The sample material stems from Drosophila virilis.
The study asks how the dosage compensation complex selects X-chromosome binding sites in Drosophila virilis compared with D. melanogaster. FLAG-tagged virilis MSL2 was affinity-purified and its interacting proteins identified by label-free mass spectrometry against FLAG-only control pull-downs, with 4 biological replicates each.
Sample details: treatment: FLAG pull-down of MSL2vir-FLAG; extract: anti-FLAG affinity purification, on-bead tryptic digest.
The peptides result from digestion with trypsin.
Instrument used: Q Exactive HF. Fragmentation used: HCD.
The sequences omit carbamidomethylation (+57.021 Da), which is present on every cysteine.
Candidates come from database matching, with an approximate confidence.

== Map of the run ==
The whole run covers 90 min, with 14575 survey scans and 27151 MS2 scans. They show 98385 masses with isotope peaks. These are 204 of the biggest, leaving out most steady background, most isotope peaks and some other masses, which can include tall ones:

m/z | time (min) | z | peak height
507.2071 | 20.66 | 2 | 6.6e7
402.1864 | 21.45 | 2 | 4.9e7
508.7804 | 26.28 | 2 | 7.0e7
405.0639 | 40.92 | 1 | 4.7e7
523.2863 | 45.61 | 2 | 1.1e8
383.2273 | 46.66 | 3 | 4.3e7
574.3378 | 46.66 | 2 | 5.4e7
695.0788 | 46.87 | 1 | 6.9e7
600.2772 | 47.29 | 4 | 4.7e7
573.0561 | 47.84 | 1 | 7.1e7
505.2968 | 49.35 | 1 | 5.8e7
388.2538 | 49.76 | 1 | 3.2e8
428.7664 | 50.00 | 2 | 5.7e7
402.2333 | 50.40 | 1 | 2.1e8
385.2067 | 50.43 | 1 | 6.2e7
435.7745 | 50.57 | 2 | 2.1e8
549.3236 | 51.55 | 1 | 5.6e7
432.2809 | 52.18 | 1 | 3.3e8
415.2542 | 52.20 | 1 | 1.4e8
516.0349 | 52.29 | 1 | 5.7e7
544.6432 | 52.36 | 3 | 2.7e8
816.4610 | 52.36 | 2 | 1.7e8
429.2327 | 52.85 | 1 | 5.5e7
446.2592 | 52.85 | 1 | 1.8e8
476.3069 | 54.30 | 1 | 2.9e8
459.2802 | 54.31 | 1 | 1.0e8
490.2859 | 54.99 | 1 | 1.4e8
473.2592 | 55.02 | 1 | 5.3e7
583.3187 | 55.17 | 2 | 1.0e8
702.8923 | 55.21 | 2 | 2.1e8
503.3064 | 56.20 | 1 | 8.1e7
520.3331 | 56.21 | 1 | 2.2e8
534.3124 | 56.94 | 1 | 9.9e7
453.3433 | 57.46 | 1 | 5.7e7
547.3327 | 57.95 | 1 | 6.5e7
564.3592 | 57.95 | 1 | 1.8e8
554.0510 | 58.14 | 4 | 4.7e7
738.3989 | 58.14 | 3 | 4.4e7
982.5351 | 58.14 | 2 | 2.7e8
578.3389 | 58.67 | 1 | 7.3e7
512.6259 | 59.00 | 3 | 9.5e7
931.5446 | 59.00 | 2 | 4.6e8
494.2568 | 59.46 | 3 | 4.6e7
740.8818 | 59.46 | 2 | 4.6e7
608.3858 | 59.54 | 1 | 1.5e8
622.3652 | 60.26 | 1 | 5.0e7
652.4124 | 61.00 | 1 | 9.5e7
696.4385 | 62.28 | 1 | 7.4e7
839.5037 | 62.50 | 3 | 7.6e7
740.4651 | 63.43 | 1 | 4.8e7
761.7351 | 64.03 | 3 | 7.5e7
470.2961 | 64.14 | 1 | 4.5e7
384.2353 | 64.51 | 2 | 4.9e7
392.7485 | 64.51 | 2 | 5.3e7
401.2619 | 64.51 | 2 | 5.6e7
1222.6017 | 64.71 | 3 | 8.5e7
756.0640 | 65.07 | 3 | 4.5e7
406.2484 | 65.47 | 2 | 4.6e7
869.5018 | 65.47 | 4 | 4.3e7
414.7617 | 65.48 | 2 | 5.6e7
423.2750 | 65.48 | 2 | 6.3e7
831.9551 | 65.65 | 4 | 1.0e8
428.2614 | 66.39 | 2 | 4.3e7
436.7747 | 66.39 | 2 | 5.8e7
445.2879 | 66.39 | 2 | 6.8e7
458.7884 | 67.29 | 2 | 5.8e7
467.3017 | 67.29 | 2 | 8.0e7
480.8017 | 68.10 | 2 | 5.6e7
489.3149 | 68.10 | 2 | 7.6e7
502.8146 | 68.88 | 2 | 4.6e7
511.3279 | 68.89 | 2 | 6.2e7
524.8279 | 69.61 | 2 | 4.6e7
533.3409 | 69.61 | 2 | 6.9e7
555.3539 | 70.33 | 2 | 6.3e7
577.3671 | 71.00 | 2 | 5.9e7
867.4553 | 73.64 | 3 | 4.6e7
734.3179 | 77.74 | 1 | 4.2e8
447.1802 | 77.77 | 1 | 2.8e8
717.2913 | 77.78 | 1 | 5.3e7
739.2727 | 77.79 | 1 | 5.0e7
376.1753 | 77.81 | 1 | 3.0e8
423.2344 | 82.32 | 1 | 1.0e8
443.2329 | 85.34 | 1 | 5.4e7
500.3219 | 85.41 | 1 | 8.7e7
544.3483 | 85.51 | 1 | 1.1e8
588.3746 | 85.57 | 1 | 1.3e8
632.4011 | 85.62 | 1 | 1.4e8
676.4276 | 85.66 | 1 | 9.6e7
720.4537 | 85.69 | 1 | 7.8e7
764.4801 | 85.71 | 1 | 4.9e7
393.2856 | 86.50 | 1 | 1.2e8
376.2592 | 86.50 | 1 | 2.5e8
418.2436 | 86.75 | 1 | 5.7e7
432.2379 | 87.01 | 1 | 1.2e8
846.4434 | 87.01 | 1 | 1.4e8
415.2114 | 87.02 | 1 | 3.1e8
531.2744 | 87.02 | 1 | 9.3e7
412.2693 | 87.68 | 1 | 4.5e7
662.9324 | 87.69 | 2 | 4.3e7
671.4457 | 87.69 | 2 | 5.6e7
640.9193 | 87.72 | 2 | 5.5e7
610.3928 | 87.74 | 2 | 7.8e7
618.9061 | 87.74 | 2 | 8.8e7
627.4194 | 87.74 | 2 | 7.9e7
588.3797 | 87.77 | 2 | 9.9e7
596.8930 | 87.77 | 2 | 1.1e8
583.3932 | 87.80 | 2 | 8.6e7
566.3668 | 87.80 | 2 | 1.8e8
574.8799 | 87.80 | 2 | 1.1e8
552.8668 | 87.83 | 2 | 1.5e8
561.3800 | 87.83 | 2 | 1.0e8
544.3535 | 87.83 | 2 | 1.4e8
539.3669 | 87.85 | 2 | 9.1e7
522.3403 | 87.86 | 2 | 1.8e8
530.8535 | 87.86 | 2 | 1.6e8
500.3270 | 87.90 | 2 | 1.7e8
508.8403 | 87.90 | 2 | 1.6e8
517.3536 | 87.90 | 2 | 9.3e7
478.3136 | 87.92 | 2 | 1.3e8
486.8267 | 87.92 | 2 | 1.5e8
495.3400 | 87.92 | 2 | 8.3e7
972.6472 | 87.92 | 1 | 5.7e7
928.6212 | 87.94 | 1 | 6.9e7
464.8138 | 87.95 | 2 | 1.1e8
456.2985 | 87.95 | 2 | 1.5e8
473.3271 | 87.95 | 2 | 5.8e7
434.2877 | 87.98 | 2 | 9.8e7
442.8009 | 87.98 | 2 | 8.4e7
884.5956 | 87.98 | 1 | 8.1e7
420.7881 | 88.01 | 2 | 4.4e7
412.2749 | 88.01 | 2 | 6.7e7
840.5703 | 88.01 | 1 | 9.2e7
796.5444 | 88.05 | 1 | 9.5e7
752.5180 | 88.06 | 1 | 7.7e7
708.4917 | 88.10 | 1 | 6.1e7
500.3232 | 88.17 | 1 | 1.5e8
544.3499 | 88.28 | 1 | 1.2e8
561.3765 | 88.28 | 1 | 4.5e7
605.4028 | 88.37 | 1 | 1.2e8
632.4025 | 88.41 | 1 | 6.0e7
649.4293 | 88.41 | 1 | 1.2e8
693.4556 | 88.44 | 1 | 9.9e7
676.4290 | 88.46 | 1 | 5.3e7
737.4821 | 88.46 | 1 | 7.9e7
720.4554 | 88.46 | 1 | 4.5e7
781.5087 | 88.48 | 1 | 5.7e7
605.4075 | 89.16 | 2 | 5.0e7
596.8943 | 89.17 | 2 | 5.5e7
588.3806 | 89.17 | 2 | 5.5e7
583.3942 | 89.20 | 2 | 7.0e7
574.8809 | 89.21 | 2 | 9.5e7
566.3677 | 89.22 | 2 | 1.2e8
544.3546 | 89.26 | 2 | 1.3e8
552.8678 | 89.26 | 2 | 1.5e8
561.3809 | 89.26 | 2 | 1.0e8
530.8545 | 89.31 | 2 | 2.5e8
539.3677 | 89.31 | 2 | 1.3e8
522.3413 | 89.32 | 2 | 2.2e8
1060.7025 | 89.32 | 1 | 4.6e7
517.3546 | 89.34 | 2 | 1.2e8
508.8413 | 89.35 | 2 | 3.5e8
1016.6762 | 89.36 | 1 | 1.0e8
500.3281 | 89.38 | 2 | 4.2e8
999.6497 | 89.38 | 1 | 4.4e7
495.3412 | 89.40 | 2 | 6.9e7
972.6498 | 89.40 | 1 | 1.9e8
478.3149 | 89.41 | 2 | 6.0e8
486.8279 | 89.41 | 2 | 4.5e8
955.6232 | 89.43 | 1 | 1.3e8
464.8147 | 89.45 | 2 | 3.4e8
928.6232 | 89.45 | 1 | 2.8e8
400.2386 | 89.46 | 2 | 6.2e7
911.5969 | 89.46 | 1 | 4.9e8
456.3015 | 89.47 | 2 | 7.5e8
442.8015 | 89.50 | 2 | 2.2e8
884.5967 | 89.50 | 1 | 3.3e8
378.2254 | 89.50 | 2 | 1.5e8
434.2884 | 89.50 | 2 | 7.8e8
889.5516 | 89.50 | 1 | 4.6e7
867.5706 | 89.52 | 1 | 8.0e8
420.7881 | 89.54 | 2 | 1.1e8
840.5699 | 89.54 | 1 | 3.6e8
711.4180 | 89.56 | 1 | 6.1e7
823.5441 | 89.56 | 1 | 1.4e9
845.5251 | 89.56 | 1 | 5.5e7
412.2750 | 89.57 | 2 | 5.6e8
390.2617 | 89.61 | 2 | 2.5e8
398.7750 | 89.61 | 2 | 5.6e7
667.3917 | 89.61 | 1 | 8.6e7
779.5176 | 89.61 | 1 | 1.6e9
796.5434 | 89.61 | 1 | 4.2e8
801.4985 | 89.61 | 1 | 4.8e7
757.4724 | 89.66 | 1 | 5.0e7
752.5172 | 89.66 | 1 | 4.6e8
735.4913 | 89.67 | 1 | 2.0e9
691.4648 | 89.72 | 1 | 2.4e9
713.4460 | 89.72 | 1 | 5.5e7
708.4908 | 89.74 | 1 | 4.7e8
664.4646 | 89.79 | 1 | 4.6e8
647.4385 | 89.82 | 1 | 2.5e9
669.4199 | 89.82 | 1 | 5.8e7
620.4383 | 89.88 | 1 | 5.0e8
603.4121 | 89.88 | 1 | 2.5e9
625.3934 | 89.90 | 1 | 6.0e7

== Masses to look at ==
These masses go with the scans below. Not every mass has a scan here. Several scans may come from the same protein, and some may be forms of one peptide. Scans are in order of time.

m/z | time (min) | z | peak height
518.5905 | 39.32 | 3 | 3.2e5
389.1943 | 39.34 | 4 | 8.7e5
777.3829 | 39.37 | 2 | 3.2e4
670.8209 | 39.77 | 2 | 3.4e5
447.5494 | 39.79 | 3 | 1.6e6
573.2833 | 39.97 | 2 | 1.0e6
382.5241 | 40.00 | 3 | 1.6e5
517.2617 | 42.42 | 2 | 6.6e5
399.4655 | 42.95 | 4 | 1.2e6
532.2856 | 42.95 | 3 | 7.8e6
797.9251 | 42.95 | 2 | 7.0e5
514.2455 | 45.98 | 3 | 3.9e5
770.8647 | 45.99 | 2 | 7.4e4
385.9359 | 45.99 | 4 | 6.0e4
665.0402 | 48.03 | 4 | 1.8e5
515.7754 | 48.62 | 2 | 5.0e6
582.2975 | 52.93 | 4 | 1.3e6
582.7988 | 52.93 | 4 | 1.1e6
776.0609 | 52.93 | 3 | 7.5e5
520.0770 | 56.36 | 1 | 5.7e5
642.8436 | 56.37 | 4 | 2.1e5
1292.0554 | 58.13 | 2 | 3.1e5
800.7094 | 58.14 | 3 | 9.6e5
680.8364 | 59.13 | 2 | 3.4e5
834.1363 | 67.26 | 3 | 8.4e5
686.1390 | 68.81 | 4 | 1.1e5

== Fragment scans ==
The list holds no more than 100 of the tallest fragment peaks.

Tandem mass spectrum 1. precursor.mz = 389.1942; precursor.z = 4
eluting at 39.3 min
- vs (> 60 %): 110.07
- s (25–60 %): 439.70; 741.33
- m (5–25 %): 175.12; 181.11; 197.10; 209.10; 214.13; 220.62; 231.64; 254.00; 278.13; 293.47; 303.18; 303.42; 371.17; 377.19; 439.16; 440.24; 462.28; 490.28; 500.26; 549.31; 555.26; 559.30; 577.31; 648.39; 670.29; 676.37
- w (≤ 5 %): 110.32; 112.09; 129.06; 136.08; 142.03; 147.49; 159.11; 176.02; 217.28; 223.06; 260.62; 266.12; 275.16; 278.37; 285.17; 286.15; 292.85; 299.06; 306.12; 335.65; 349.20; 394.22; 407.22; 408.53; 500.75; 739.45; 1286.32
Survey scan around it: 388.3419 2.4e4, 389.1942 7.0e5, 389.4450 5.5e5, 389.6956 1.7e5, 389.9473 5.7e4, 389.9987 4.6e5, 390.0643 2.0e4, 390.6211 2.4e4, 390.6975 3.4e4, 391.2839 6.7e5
Plausible peptides: {"GRYISVHADDHQR": "very high"}
From: Histone acetyltransferase (Dvir\GJ16786, B4M8C2)
Identified fragments:
immonium H: 110.07
immonium R-NH3: 112.09
immonium Y: 136.08
y1+: 175.12
HA-CO internal: 181.11
b2-NH3+: 197.10
HA internal: 209.10
b2+: 214.13
y3++: 220.62
HQ internal: 266.12
y4++: 278.13
y2-H2O+: 285.17
y2-NH3+: 286.15
y7+++: 293.47
y2+: 303.18
y5++: 335.65
a3+: 349.20
y6++: 371.17
b3+: 377.19
b7++: 407.22
HADD internal: 439.16
y7++: 439.70
y3+: 440.24
a4+: 462.28
b4+: 490.28
a5+: 549.31
y4+: 555.26
b5-H2O+: 559.30
b5+: 577.31
a6+: 648.39
y5+: 670.29
b6+: 676.37
y6+: 741.33

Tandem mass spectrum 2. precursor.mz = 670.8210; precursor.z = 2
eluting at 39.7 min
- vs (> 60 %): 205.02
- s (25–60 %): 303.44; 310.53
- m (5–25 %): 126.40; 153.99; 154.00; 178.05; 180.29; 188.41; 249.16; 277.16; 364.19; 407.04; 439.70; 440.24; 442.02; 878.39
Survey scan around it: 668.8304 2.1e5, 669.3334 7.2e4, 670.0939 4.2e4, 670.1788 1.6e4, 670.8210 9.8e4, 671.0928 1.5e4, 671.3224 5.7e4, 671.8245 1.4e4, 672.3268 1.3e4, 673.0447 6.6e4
Compared with scan 1, the neutral mass is about 213.12 Da lighter. Shared peaks include that scan's y3+ and y7++. Moved by the same mass: scan 1's b4+ to 277.16 (b2+ here), b5+ to 364.19 (b3+ here).
Plausible peptides: {"YISVHADDHQR": "high"}
From: Histone acetyltransferase (Dvir\GJ16786, B4M8C2)
Identified fragments:
a2+: 249.16
b2+: 277.16
b3+: 364.19
y7++: 439.70
y3+: 440.24
y7+: 878.39

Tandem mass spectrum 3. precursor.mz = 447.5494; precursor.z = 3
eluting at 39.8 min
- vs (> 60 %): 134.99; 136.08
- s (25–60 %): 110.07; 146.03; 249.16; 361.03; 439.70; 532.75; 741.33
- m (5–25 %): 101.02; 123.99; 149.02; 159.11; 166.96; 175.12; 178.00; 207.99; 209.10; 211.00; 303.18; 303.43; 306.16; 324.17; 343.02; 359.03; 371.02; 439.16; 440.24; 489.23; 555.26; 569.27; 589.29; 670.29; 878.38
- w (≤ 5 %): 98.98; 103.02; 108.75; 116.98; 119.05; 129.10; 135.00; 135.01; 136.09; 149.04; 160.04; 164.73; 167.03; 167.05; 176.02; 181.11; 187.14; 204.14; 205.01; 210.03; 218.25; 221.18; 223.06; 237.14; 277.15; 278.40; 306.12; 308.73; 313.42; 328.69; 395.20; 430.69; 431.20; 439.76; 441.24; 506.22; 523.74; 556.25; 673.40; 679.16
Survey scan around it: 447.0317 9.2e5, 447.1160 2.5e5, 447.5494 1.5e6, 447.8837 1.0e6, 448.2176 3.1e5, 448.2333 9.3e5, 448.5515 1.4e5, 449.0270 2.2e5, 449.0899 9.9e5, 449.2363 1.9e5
The same neutral mass as scan 2, in a different charge state and at about the same time. Recurring here: scan 2's b2+, y7+ and y7++.
Plausible peptides: {"YISVHADDHQR": "very high"}
From: Histone acetyltransferase (Dvir\GJ16786, B4M8C2)
Identified fragments:
immonium H: 110.07
immonium Y: 136.08
y1+: 175.12
HA-CO internal: 181.11
HA internal: 209.10
VH internal: 237.14
a2+: 249.16
b2+: 277.15
y2+: 303.18
SVH-H2O internal: 306.16
SVH internal: 324.17
y7-H2O++: 430.69
HADD internal: 439.16
y7++: 439.70
y8++: 489.23
y9-H2O++: 523.74
y9++: 532.75
y4+: 555.26
y10++: 589.29
y5+: 670.29
y6+: 741.33
y7+: 878.38

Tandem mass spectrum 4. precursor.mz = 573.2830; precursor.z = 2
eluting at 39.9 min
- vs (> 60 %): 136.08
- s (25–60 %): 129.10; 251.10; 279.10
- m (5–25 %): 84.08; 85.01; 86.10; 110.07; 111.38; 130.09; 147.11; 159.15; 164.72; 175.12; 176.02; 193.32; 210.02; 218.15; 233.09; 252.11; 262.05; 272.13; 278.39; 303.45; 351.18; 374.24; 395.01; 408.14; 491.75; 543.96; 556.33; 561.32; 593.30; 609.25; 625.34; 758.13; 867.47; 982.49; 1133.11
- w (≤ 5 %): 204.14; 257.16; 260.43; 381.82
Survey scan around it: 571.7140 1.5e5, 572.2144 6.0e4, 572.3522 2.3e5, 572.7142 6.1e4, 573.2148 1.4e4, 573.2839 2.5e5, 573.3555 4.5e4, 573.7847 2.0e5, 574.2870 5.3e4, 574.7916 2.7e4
Plausible peptides: {"YDEINHVQK": "very high"}
From: Histone acetyltransferase (Dvir\GJ16786, B4M8C2)
Identified fragments:
immonium K-NH3: 84.08
immonium L/I: 86.10
immonium H: 110.07
y1-H2O+: 129.10
y1-NH3+: 130.09
immonium Y: 136.08
y1+: 147.11
a2+: 251.10
NH internal: 252.11
b2+: 279.10
NHV internal: 351.18
y3+: 374.24
b3+: 408.14
y8++: 491.75
y5+: 625.34
y7+: 867.47
y8+: 982.49

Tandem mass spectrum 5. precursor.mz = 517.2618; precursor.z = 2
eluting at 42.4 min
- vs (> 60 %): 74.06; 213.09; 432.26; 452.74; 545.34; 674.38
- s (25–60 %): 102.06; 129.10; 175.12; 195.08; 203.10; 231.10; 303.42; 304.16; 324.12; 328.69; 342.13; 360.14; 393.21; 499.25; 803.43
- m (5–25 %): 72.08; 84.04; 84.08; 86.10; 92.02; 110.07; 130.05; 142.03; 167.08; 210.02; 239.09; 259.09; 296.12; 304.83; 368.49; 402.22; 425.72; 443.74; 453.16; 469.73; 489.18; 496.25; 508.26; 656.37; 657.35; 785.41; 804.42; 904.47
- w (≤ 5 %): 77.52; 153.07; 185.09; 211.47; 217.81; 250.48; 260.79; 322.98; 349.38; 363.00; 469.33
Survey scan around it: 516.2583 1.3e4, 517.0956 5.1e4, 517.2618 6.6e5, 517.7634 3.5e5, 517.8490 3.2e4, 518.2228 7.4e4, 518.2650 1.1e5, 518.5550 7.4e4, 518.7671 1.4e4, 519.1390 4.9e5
Plausible peptides: {"[Acetyl]-STEELKER": "very high"}
From: Histone acetyltransferase (Dvir\GJ16786, B4M8C2)
Identified fragments:
immonium T: 74.06
immonium E-H2O: 84.04
immonium K-NH3: 84.08
immonium L/I: 86.10
a1+: 102.06
b1+: 130.05
y1+: 175.12
a2+: 203.10
b2-H2O+: 213.09
b2+: 231.10
EE internal: 259.09
y2+: 304.16
y5-H2O++: 328.69
b3-H2O+: 342.13
b3+: 360.14
y6-H2O++: 393.21
y6++: 402.22
y3+: 432.26
y7-H2O++: 443.74
y7++: 452.74
b4+: 489.18
prec-H2O++: 508.26
y4+: 545.34
y5-H2O+: 656.37
y5-NH3+: 657.35
y5+: 674.38
y6-H2O+: 785.41
y6+: 803.43
y7+: 904.47

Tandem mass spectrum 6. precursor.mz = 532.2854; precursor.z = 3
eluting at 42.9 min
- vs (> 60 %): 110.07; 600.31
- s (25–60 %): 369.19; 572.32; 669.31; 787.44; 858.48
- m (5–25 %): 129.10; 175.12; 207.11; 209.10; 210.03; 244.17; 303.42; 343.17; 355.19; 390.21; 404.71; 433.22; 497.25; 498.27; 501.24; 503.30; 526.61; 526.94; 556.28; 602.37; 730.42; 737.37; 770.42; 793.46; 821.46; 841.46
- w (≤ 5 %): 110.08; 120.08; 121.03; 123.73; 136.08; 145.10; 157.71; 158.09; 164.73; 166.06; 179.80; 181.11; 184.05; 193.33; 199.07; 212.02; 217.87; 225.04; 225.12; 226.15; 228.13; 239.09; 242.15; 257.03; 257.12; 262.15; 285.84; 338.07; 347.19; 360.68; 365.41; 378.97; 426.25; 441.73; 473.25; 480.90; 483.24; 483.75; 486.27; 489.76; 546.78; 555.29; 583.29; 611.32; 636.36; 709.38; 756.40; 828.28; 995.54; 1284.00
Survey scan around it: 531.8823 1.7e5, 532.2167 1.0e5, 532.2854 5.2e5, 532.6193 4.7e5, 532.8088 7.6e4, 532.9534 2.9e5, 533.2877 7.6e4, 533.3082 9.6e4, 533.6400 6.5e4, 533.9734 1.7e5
Plausible peptides: {"RADGTVHAGQVLQSR": "very high"}
From: Histone acetyltransferase (Dvir\GJ16786, B4M8C2)
Identified fragments:
immonium H: 110.07
y1-NH3+: 158.09
y1+: 175.12
HA-CO internal: 181.11
HA internal: 209.10
QV internal: 228.13
AGQ internal: 257.12
y2+: 262.15
b3+: 343.17
b7++: 369.19
y3+: 390.21
b8++: 404.71
b9++: 433.22
y4-NH3+: 486.27
y9-NH3++: 489.76
b10++: 497.25
y9++: 498.27
b5+: 501.24
y4+: 503.30
prec-NH3+++: 526.61
b11++: 546.78
a6+: 572.32
b6-NH3+: 583.29
b6+: 600.31
y6+: 730.42
b7+: 737.37
y7-NH3+: 770.42
y7+: 787.44
y8-NH3+: 841.46
y8+: 858.48
y9+: 995.54

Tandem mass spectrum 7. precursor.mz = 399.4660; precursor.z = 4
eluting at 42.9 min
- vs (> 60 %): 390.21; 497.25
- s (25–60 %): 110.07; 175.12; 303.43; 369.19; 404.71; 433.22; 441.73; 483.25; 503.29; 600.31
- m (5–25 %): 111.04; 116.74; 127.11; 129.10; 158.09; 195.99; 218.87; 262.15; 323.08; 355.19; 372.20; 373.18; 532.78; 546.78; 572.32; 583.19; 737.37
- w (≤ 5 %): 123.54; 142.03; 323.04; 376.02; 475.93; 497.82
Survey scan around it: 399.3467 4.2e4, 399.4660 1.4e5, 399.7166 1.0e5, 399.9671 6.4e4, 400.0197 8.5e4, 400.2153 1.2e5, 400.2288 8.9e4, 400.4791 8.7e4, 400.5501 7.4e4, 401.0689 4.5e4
Same neutral mass as scan 6, in a different charge state and at about the same time. Shared peaks include scan 6's b8++, b9++, b10++, b11++, y1+, y2+, y3+ and y4+.
Plausible peptides: {"RADGTVHAGQVLQSR": "very high"}
From: Histone acetyltransferase (Dvir\GJ16786, B4M8C2)
Identified fragments:
immonium H: 110.07
y1-NH3+: 158.09
y1+: 175.12
y2+: 262.15
b7++: 369.19
y3-H2O+: 372.20
y3-NH3+: 373.18
y3+: 390.21
b8++: 404.71
b9++: 433.22
b10++: 497.25
y4+: 503.29
b11++: 546.78
a6+: 572.32
b6+: 600.31
b7+: 737.37

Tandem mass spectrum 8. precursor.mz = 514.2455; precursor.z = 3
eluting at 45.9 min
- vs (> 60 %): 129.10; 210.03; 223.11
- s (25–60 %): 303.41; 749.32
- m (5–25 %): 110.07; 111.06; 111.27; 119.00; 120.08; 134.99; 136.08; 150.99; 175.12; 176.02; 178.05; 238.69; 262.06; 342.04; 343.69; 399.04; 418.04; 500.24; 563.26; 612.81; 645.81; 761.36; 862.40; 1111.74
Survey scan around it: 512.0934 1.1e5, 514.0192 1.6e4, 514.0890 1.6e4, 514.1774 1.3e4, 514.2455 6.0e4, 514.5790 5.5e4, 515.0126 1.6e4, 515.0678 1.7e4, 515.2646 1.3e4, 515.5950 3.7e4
Plausible peptides: {"SYKYHLGECEVR": "very high"}
From: Histone acetyltransferase (Dvir\GJ16786, B4M8C2)
Identified fragments:
immonium H: 110.07
immonium Y: 136.08
y1+: 175.12
a2+: 223.11
y8++: 500.24
y4+: 563.26
y10++: 645.81
y6+: 749.32
y7+: 862.40

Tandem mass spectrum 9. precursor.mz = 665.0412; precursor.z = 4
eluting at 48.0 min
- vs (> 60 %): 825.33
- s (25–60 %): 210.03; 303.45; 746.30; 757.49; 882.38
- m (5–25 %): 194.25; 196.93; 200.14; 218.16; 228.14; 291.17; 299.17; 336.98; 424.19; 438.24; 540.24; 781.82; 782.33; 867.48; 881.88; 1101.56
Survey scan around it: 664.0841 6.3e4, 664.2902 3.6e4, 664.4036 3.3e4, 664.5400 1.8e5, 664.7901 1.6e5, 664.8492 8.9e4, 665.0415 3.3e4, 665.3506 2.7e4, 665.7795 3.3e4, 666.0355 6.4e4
Plausible peptides: {"QGHKDYYLSACENNRYDYSDR isolated at M+3": "high"}
From: Histone acetyltransferase (Dvir\GJ16786, B4M8C2)
Identified fragments:
y4+: 540.24
y11++: 746.30
y12++: 781.82
y12++ 13C: 782.33
y13++: 825.33
y14++: 881.88
y14++ 13C: 882.38

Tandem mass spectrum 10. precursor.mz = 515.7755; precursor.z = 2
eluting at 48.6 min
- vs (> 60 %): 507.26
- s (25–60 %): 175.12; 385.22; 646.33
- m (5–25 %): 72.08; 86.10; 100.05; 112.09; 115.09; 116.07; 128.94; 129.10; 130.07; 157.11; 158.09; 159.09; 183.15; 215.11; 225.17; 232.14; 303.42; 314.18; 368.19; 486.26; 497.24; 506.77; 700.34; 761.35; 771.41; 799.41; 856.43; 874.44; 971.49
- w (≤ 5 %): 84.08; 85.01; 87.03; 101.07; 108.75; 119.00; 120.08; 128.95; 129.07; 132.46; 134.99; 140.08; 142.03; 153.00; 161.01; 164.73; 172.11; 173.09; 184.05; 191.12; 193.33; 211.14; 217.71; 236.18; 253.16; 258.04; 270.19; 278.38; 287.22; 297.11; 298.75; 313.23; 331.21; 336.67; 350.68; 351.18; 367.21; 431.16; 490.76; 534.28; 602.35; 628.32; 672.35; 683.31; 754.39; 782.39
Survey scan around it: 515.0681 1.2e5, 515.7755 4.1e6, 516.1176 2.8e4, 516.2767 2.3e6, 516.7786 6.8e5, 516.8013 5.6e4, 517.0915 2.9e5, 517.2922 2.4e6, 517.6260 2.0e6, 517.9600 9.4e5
Plausible peptides: {"RLDEWVGR": "very high"}
From: Histone acetyltransferase (Dvir\GJ16786, B4M8C2)
Identified fragments:
immonium V: 72.08
immonium L/I: 86.10
immonium R-NH3: 112.09
y1-H2O+: 157.11
y1-NH3+: 158.09
immonium W: 159.09
y1+: 175.12
y2-NH3+: 215.11
y2+: 232.14
b2-NH3+: 253.16
b2+: 270.19
y3-NH3+: 314.18
y3+: 331.21
b5++: 350.68
b3-H2O+: 367.21
b3-NH3+: 368.19
b3+: 385.22
DEW internal: 431.16
prec-H2O++: 506.77
prec-NH3++: 507.26
y5-H2O+: 628.32
y5+: 646.33
a5+: 672.35
b5-NH3+: 683.31
b5+: 700.34
y6+: 761.35
a6+: 771.41
b6-NH3+: 782.39
b6+: 799.41
b7+: 856.43
y7+: 874.44

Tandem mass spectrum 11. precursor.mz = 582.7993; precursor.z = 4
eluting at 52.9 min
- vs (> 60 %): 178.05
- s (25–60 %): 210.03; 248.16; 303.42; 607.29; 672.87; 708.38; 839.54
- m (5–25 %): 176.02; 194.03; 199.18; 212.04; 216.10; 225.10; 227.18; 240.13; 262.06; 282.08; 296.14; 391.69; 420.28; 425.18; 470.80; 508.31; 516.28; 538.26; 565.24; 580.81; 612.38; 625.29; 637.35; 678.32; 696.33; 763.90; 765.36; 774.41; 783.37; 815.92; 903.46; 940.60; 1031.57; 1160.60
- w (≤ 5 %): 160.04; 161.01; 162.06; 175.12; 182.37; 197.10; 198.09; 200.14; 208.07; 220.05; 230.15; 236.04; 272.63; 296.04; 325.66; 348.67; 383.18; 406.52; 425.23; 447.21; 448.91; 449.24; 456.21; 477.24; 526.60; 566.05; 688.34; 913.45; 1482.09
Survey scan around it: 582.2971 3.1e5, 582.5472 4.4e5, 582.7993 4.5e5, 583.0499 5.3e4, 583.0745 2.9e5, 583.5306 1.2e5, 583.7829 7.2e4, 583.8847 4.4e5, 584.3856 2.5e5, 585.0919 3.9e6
Plausible peptides: {"SHAELSASQAALEKEHEFITK isolated at M+2": "very high"}
From: Histone acetyltransferase (Dvir\GJ16786, B4M8C2)
Identified fragments:
a2+: 197.10
SQ-H2O internal: 198.09
SQ internal: 216.10
b2+: 225.10
y2-H2O+: 230.15
y2+: 248.16
b3+: 296.14
b7++: 348.67
b8-H2O++: 383.18
b4+: 425.18
y10+++: 425.23
b9-H2O++: 447.21
y11+++: 448.91
y4+: 508.31
y8++: 516.28
b5+: 538.26
y9++: 580.81
b6-H2O+: 607.29
b6+: 625.29
y11++: 672.87
b7-H2O+: 678.32
b7+: 696.33
y12++: 708.38
y13-NH3++: 763.90
b8-H2O+: 765.36
y6+: 774.41
b8+: 783.37
y7+: 903.46
y8+: 1031.57
y9+: 1160.60

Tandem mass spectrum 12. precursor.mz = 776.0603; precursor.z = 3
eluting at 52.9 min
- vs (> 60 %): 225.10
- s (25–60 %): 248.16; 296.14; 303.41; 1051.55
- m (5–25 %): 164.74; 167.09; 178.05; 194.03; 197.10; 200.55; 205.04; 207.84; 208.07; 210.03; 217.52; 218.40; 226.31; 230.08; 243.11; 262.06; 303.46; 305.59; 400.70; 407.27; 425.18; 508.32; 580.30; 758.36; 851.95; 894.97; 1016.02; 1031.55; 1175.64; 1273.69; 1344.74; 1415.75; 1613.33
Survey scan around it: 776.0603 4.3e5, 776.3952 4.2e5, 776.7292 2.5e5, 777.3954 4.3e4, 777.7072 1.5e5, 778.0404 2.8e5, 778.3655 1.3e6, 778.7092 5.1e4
Plausible peptides: {"SHAELSASQAALEKEHEFITK": "very high"}
From: Histone acetyltransferase (Dvir\GJ16786, B4M8C2)
Identified fragments:
a2+: 197.10
b2+: 225.10
y2+: 248.16
b3+: 296.14
b4+: 425.18
y4+: 508.32
y16++: 894.97
y18++: 1016.02
y8+: 1031.55
y19++: 1051.55
y10+: 1273.69
y11+: 1344.74
y12+: 1415.75

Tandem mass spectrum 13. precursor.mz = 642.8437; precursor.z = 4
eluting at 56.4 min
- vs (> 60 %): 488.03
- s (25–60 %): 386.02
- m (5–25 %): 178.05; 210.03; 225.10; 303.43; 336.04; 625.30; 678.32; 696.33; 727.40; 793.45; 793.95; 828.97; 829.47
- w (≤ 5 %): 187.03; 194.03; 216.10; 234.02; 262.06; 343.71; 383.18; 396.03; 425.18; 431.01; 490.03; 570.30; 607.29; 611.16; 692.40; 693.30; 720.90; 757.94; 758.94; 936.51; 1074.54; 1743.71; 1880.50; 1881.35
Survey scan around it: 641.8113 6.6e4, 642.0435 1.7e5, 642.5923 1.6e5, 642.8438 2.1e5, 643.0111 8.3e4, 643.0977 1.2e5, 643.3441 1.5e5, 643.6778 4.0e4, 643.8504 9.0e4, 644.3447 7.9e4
Plausible peptides: {"SHAELSASQAALEKEHEFITKIK isolated at M+1": "high"}
From: Histone acetyltransferase (Dvir\GJ16786, B4M8C2)
Identified fragments:
b2+: 225.10
b8-H2O++: 383.18
b4+: 425.18
b6-H2O+: 607.29
b6+: 625.30
b7-H2O+: 678.32
b7+: 696.33
y13++: 793.45
y13++ 13C: 793.95
y14++: 828.97
y14++ 13C: 829.47
y16++: 936.51

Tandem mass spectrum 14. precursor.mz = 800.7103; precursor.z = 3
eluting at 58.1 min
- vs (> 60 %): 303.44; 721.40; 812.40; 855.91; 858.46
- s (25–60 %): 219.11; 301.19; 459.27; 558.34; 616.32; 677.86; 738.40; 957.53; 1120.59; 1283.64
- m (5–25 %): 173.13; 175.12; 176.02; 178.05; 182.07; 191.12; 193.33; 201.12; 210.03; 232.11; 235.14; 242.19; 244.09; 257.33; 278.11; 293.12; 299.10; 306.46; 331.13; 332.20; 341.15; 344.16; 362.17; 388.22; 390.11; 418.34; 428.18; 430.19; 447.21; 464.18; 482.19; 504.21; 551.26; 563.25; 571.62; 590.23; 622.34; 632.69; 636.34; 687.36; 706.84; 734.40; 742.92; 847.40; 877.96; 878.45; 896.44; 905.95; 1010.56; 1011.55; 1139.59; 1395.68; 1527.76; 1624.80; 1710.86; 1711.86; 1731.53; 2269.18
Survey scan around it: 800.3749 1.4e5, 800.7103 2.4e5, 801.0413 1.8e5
Plausible peptides: {"VTDNCVSPNEYYVHYVGLNR isolated at M+1": "very high"}
From: Histone acetyltransferase (Dvir\GJ16786, B4M8C2)
Identified fragments:
a2+: 173.13
y1+: 175.12
b2+: 201.12
NE internal: 244.09
EY internal: 293.12
TDN internal: 331.13
PNE internal: 341.15
DNC internal: 390.11
SPNE internal: 428.18
b4+: 430.19
y4+: 459.27
PNEY internal: 504.21
y5+: 558.34
b5+: 590.23
y6+: 721.40
y13++: 812.40
y14-NH3++: 847.40
y14++: 855.91
y7+: 858.46
y15-H2O++: 896.44
y8+: 957.53
y9+: 1120.59
y10+: 1283.64
y11-NH3+: 1395.68

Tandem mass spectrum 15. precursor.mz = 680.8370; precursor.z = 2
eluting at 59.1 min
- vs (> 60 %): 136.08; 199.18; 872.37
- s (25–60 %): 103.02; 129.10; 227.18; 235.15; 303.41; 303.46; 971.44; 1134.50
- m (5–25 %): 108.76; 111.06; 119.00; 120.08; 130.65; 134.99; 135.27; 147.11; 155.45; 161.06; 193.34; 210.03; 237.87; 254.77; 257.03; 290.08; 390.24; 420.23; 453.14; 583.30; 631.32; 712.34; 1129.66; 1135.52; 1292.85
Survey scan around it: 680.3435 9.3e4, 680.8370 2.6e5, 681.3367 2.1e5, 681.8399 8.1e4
Plausible peptides: {"ILYVCEYCLK": "very high"}
From: Histone acetyltransferase (Dvir\GJ16786, B4M8C2)
Identified fragments:
y1-H2O+: 129.10
immonium Y: 136.08
y1+: 147.11
a2+: 199.18
b2+: 227.18
CE internal: 290.08
b3+: 390.24
y3+: 420.23
CEY internal: 453.14
y4+: 583.30
b5-H2O+: 631.32
y5+: 712.34
y6+: 872.37
y7+: 971.44
y8+: 1134.50

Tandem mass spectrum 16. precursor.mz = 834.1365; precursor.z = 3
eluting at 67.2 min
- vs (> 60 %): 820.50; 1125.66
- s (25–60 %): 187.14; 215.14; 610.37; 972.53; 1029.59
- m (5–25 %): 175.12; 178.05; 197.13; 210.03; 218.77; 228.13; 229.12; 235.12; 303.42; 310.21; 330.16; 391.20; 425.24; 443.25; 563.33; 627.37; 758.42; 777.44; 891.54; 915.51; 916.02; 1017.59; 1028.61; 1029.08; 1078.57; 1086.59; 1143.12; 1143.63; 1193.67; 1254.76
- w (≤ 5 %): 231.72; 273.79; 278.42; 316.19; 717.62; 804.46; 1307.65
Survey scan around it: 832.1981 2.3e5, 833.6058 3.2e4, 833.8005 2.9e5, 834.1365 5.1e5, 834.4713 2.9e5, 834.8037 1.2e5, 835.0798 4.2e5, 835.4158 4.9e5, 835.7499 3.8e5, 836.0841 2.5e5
Plausible peptides: {"LTIDLNYLNWKPHAPLPPLQR isolated at M+1": "very high"}
From: Histone acetyltransferase (Dvir\GJ16786, B4M8C2)
Identified fragments:
y1+: 175.12
a2+: 187.14
b2-H2O+: 197.13
b2+: 215.14
LN internal: 228.13
ID internal: 229.12
PH internal: 235.12
b3-H2O+: 310.21
TID internal: 330.16
LNY internal: 391.20
b4-H2O+: 425.24
b4+: 443.25
y10++: 563.33
y5+: 610.37
y11++: 627.37
y13++: 777.44
y7+: 820.50
y8+: 891.54
y15++: 915.51
y15++ 13C: 916.02
y16++: 972.53
y9+: 1028.61
y17++: 1029.08
y17++ 13C: 1029.59
y18++: 1086.59
y10+: 1125.66
y19++: 1143.12
y19++ 13C: 1143.63
y20++: 1193.67

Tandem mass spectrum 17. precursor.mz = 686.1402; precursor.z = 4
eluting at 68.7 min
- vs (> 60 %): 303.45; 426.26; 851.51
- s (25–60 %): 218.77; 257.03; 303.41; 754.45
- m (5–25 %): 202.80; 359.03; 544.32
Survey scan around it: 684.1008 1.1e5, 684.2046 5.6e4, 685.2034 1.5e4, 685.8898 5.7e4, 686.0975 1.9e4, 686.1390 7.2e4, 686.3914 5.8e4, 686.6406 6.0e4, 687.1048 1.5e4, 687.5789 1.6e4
Plausible peptides: {"LTIDLNYLNWKPHAPLPPLQRLQ isolated at M+1": "low"}
From: Histone acetyltransferase (Dvir\GJ16786, B4M8C2), if the peptide is right
Identified fragments:
y7++: 426.26
y4+: 544.32
y6+: 754.45
y7+: 851.51

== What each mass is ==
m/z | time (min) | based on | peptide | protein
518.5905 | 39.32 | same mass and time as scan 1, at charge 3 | GRYISVHADDHQR | Histone acetyltransferase (B4M8C2)
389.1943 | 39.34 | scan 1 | GRYISVHADDHQR | Histone acetyltransferase (B4M8C2)
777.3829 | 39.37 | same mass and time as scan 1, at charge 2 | GRYISVHADDHQR | Histone acetyltransferase (B4M8C2)
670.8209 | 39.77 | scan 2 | YISVHADDHQR | Histone acetyltransferase (B4M8C2)
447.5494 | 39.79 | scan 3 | YISVHADDHQR | Histone acetyltransferase (B4M8C2)
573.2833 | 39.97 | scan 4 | YDEINHVQK | Histone acetyltransferase (B4M8C2)
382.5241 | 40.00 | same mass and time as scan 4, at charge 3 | YDEINHVQK | Histone acetyltransferase (B4M8C2)
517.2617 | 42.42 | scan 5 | [Acetyl]-STEELKER | Histone acetyltransferase (B4M8C2)
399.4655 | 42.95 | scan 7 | RADGTVHAGQVLQSR | Histone acetyltransferase (B4M8C2)
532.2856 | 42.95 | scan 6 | RADGTVHAGQVLQSR | Histone acetyltransferase (B4M8C2)
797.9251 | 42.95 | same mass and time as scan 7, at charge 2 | RADGTVHAGQVLQSR | Histone acetyltransferase (B4M8C2)
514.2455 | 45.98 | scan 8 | SYKYHLGECEVR | Histone acetyltransferase (B4M8C2)
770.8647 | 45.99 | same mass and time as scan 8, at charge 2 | SYKYHLGECEVR | Histone acetyltransferase (B4M8C2)
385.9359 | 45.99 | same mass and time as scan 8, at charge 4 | SYKYHLGECEVR | Histone acetyltransferase (B4M8C2)
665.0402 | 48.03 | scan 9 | QGHKDYYLSACENNRYDYSDR isolated at M+3 | Histone acetyltransferase (B4M8C2)
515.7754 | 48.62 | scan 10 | RLDEWVGR | Histone acetyltransferase (B4M8C2)
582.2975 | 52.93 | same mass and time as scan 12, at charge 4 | SHAELSASQAALEKEHEFITK | Histone acetyltransferase (B4M8C2)
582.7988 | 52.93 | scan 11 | SHAELSASQAALEKEHEFITK isolated at M+2 | Histone acetyltransferase (B4M8C2)
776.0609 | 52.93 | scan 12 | SHAELSASQAALEKEHEFITK | Histone acetyltransferase (B4M8C2)
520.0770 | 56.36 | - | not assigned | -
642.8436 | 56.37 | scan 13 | SHAELSASQAALEKEHEFITKIK isolated at M+1 | Histone acetyltransferase (B4M8C2)
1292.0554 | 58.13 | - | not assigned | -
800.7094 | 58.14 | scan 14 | VTDNCVSPNEYYVHYVGLNR isolated at M+1 | Histone acetyltransferase (B4M8C2)
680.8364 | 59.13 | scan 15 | ILYVCEYCLK | Histone acetyltransferase (B4M8C2)
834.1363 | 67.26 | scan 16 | LTIDLNYLNWKPHAPLPPLQR isolated at M+1 | Histone acetyltransferase (B4M8C2)
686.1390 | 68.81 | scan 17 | LTIDLNYLNWKPHAPLPPLQRLQ isolated at M+1 (uncertain) | Histone acetyltransferase (B4M8C2), if the peptide is right

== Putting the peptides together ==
- Scans 1, 2, 3, 4, 5, 6, 7, 8, 9, 10, 11, 12, 13, 14, 15 and 16: 13 peptides of Histone acetyltransferase (Dvir\GJ16786, B4M8C2). These scans cover residues 2-9, 285-297, 389-431, 487-507, 517-548, 577-586, 593-604 and 809-829 of its 831 residues. Scan 17 may belong here too.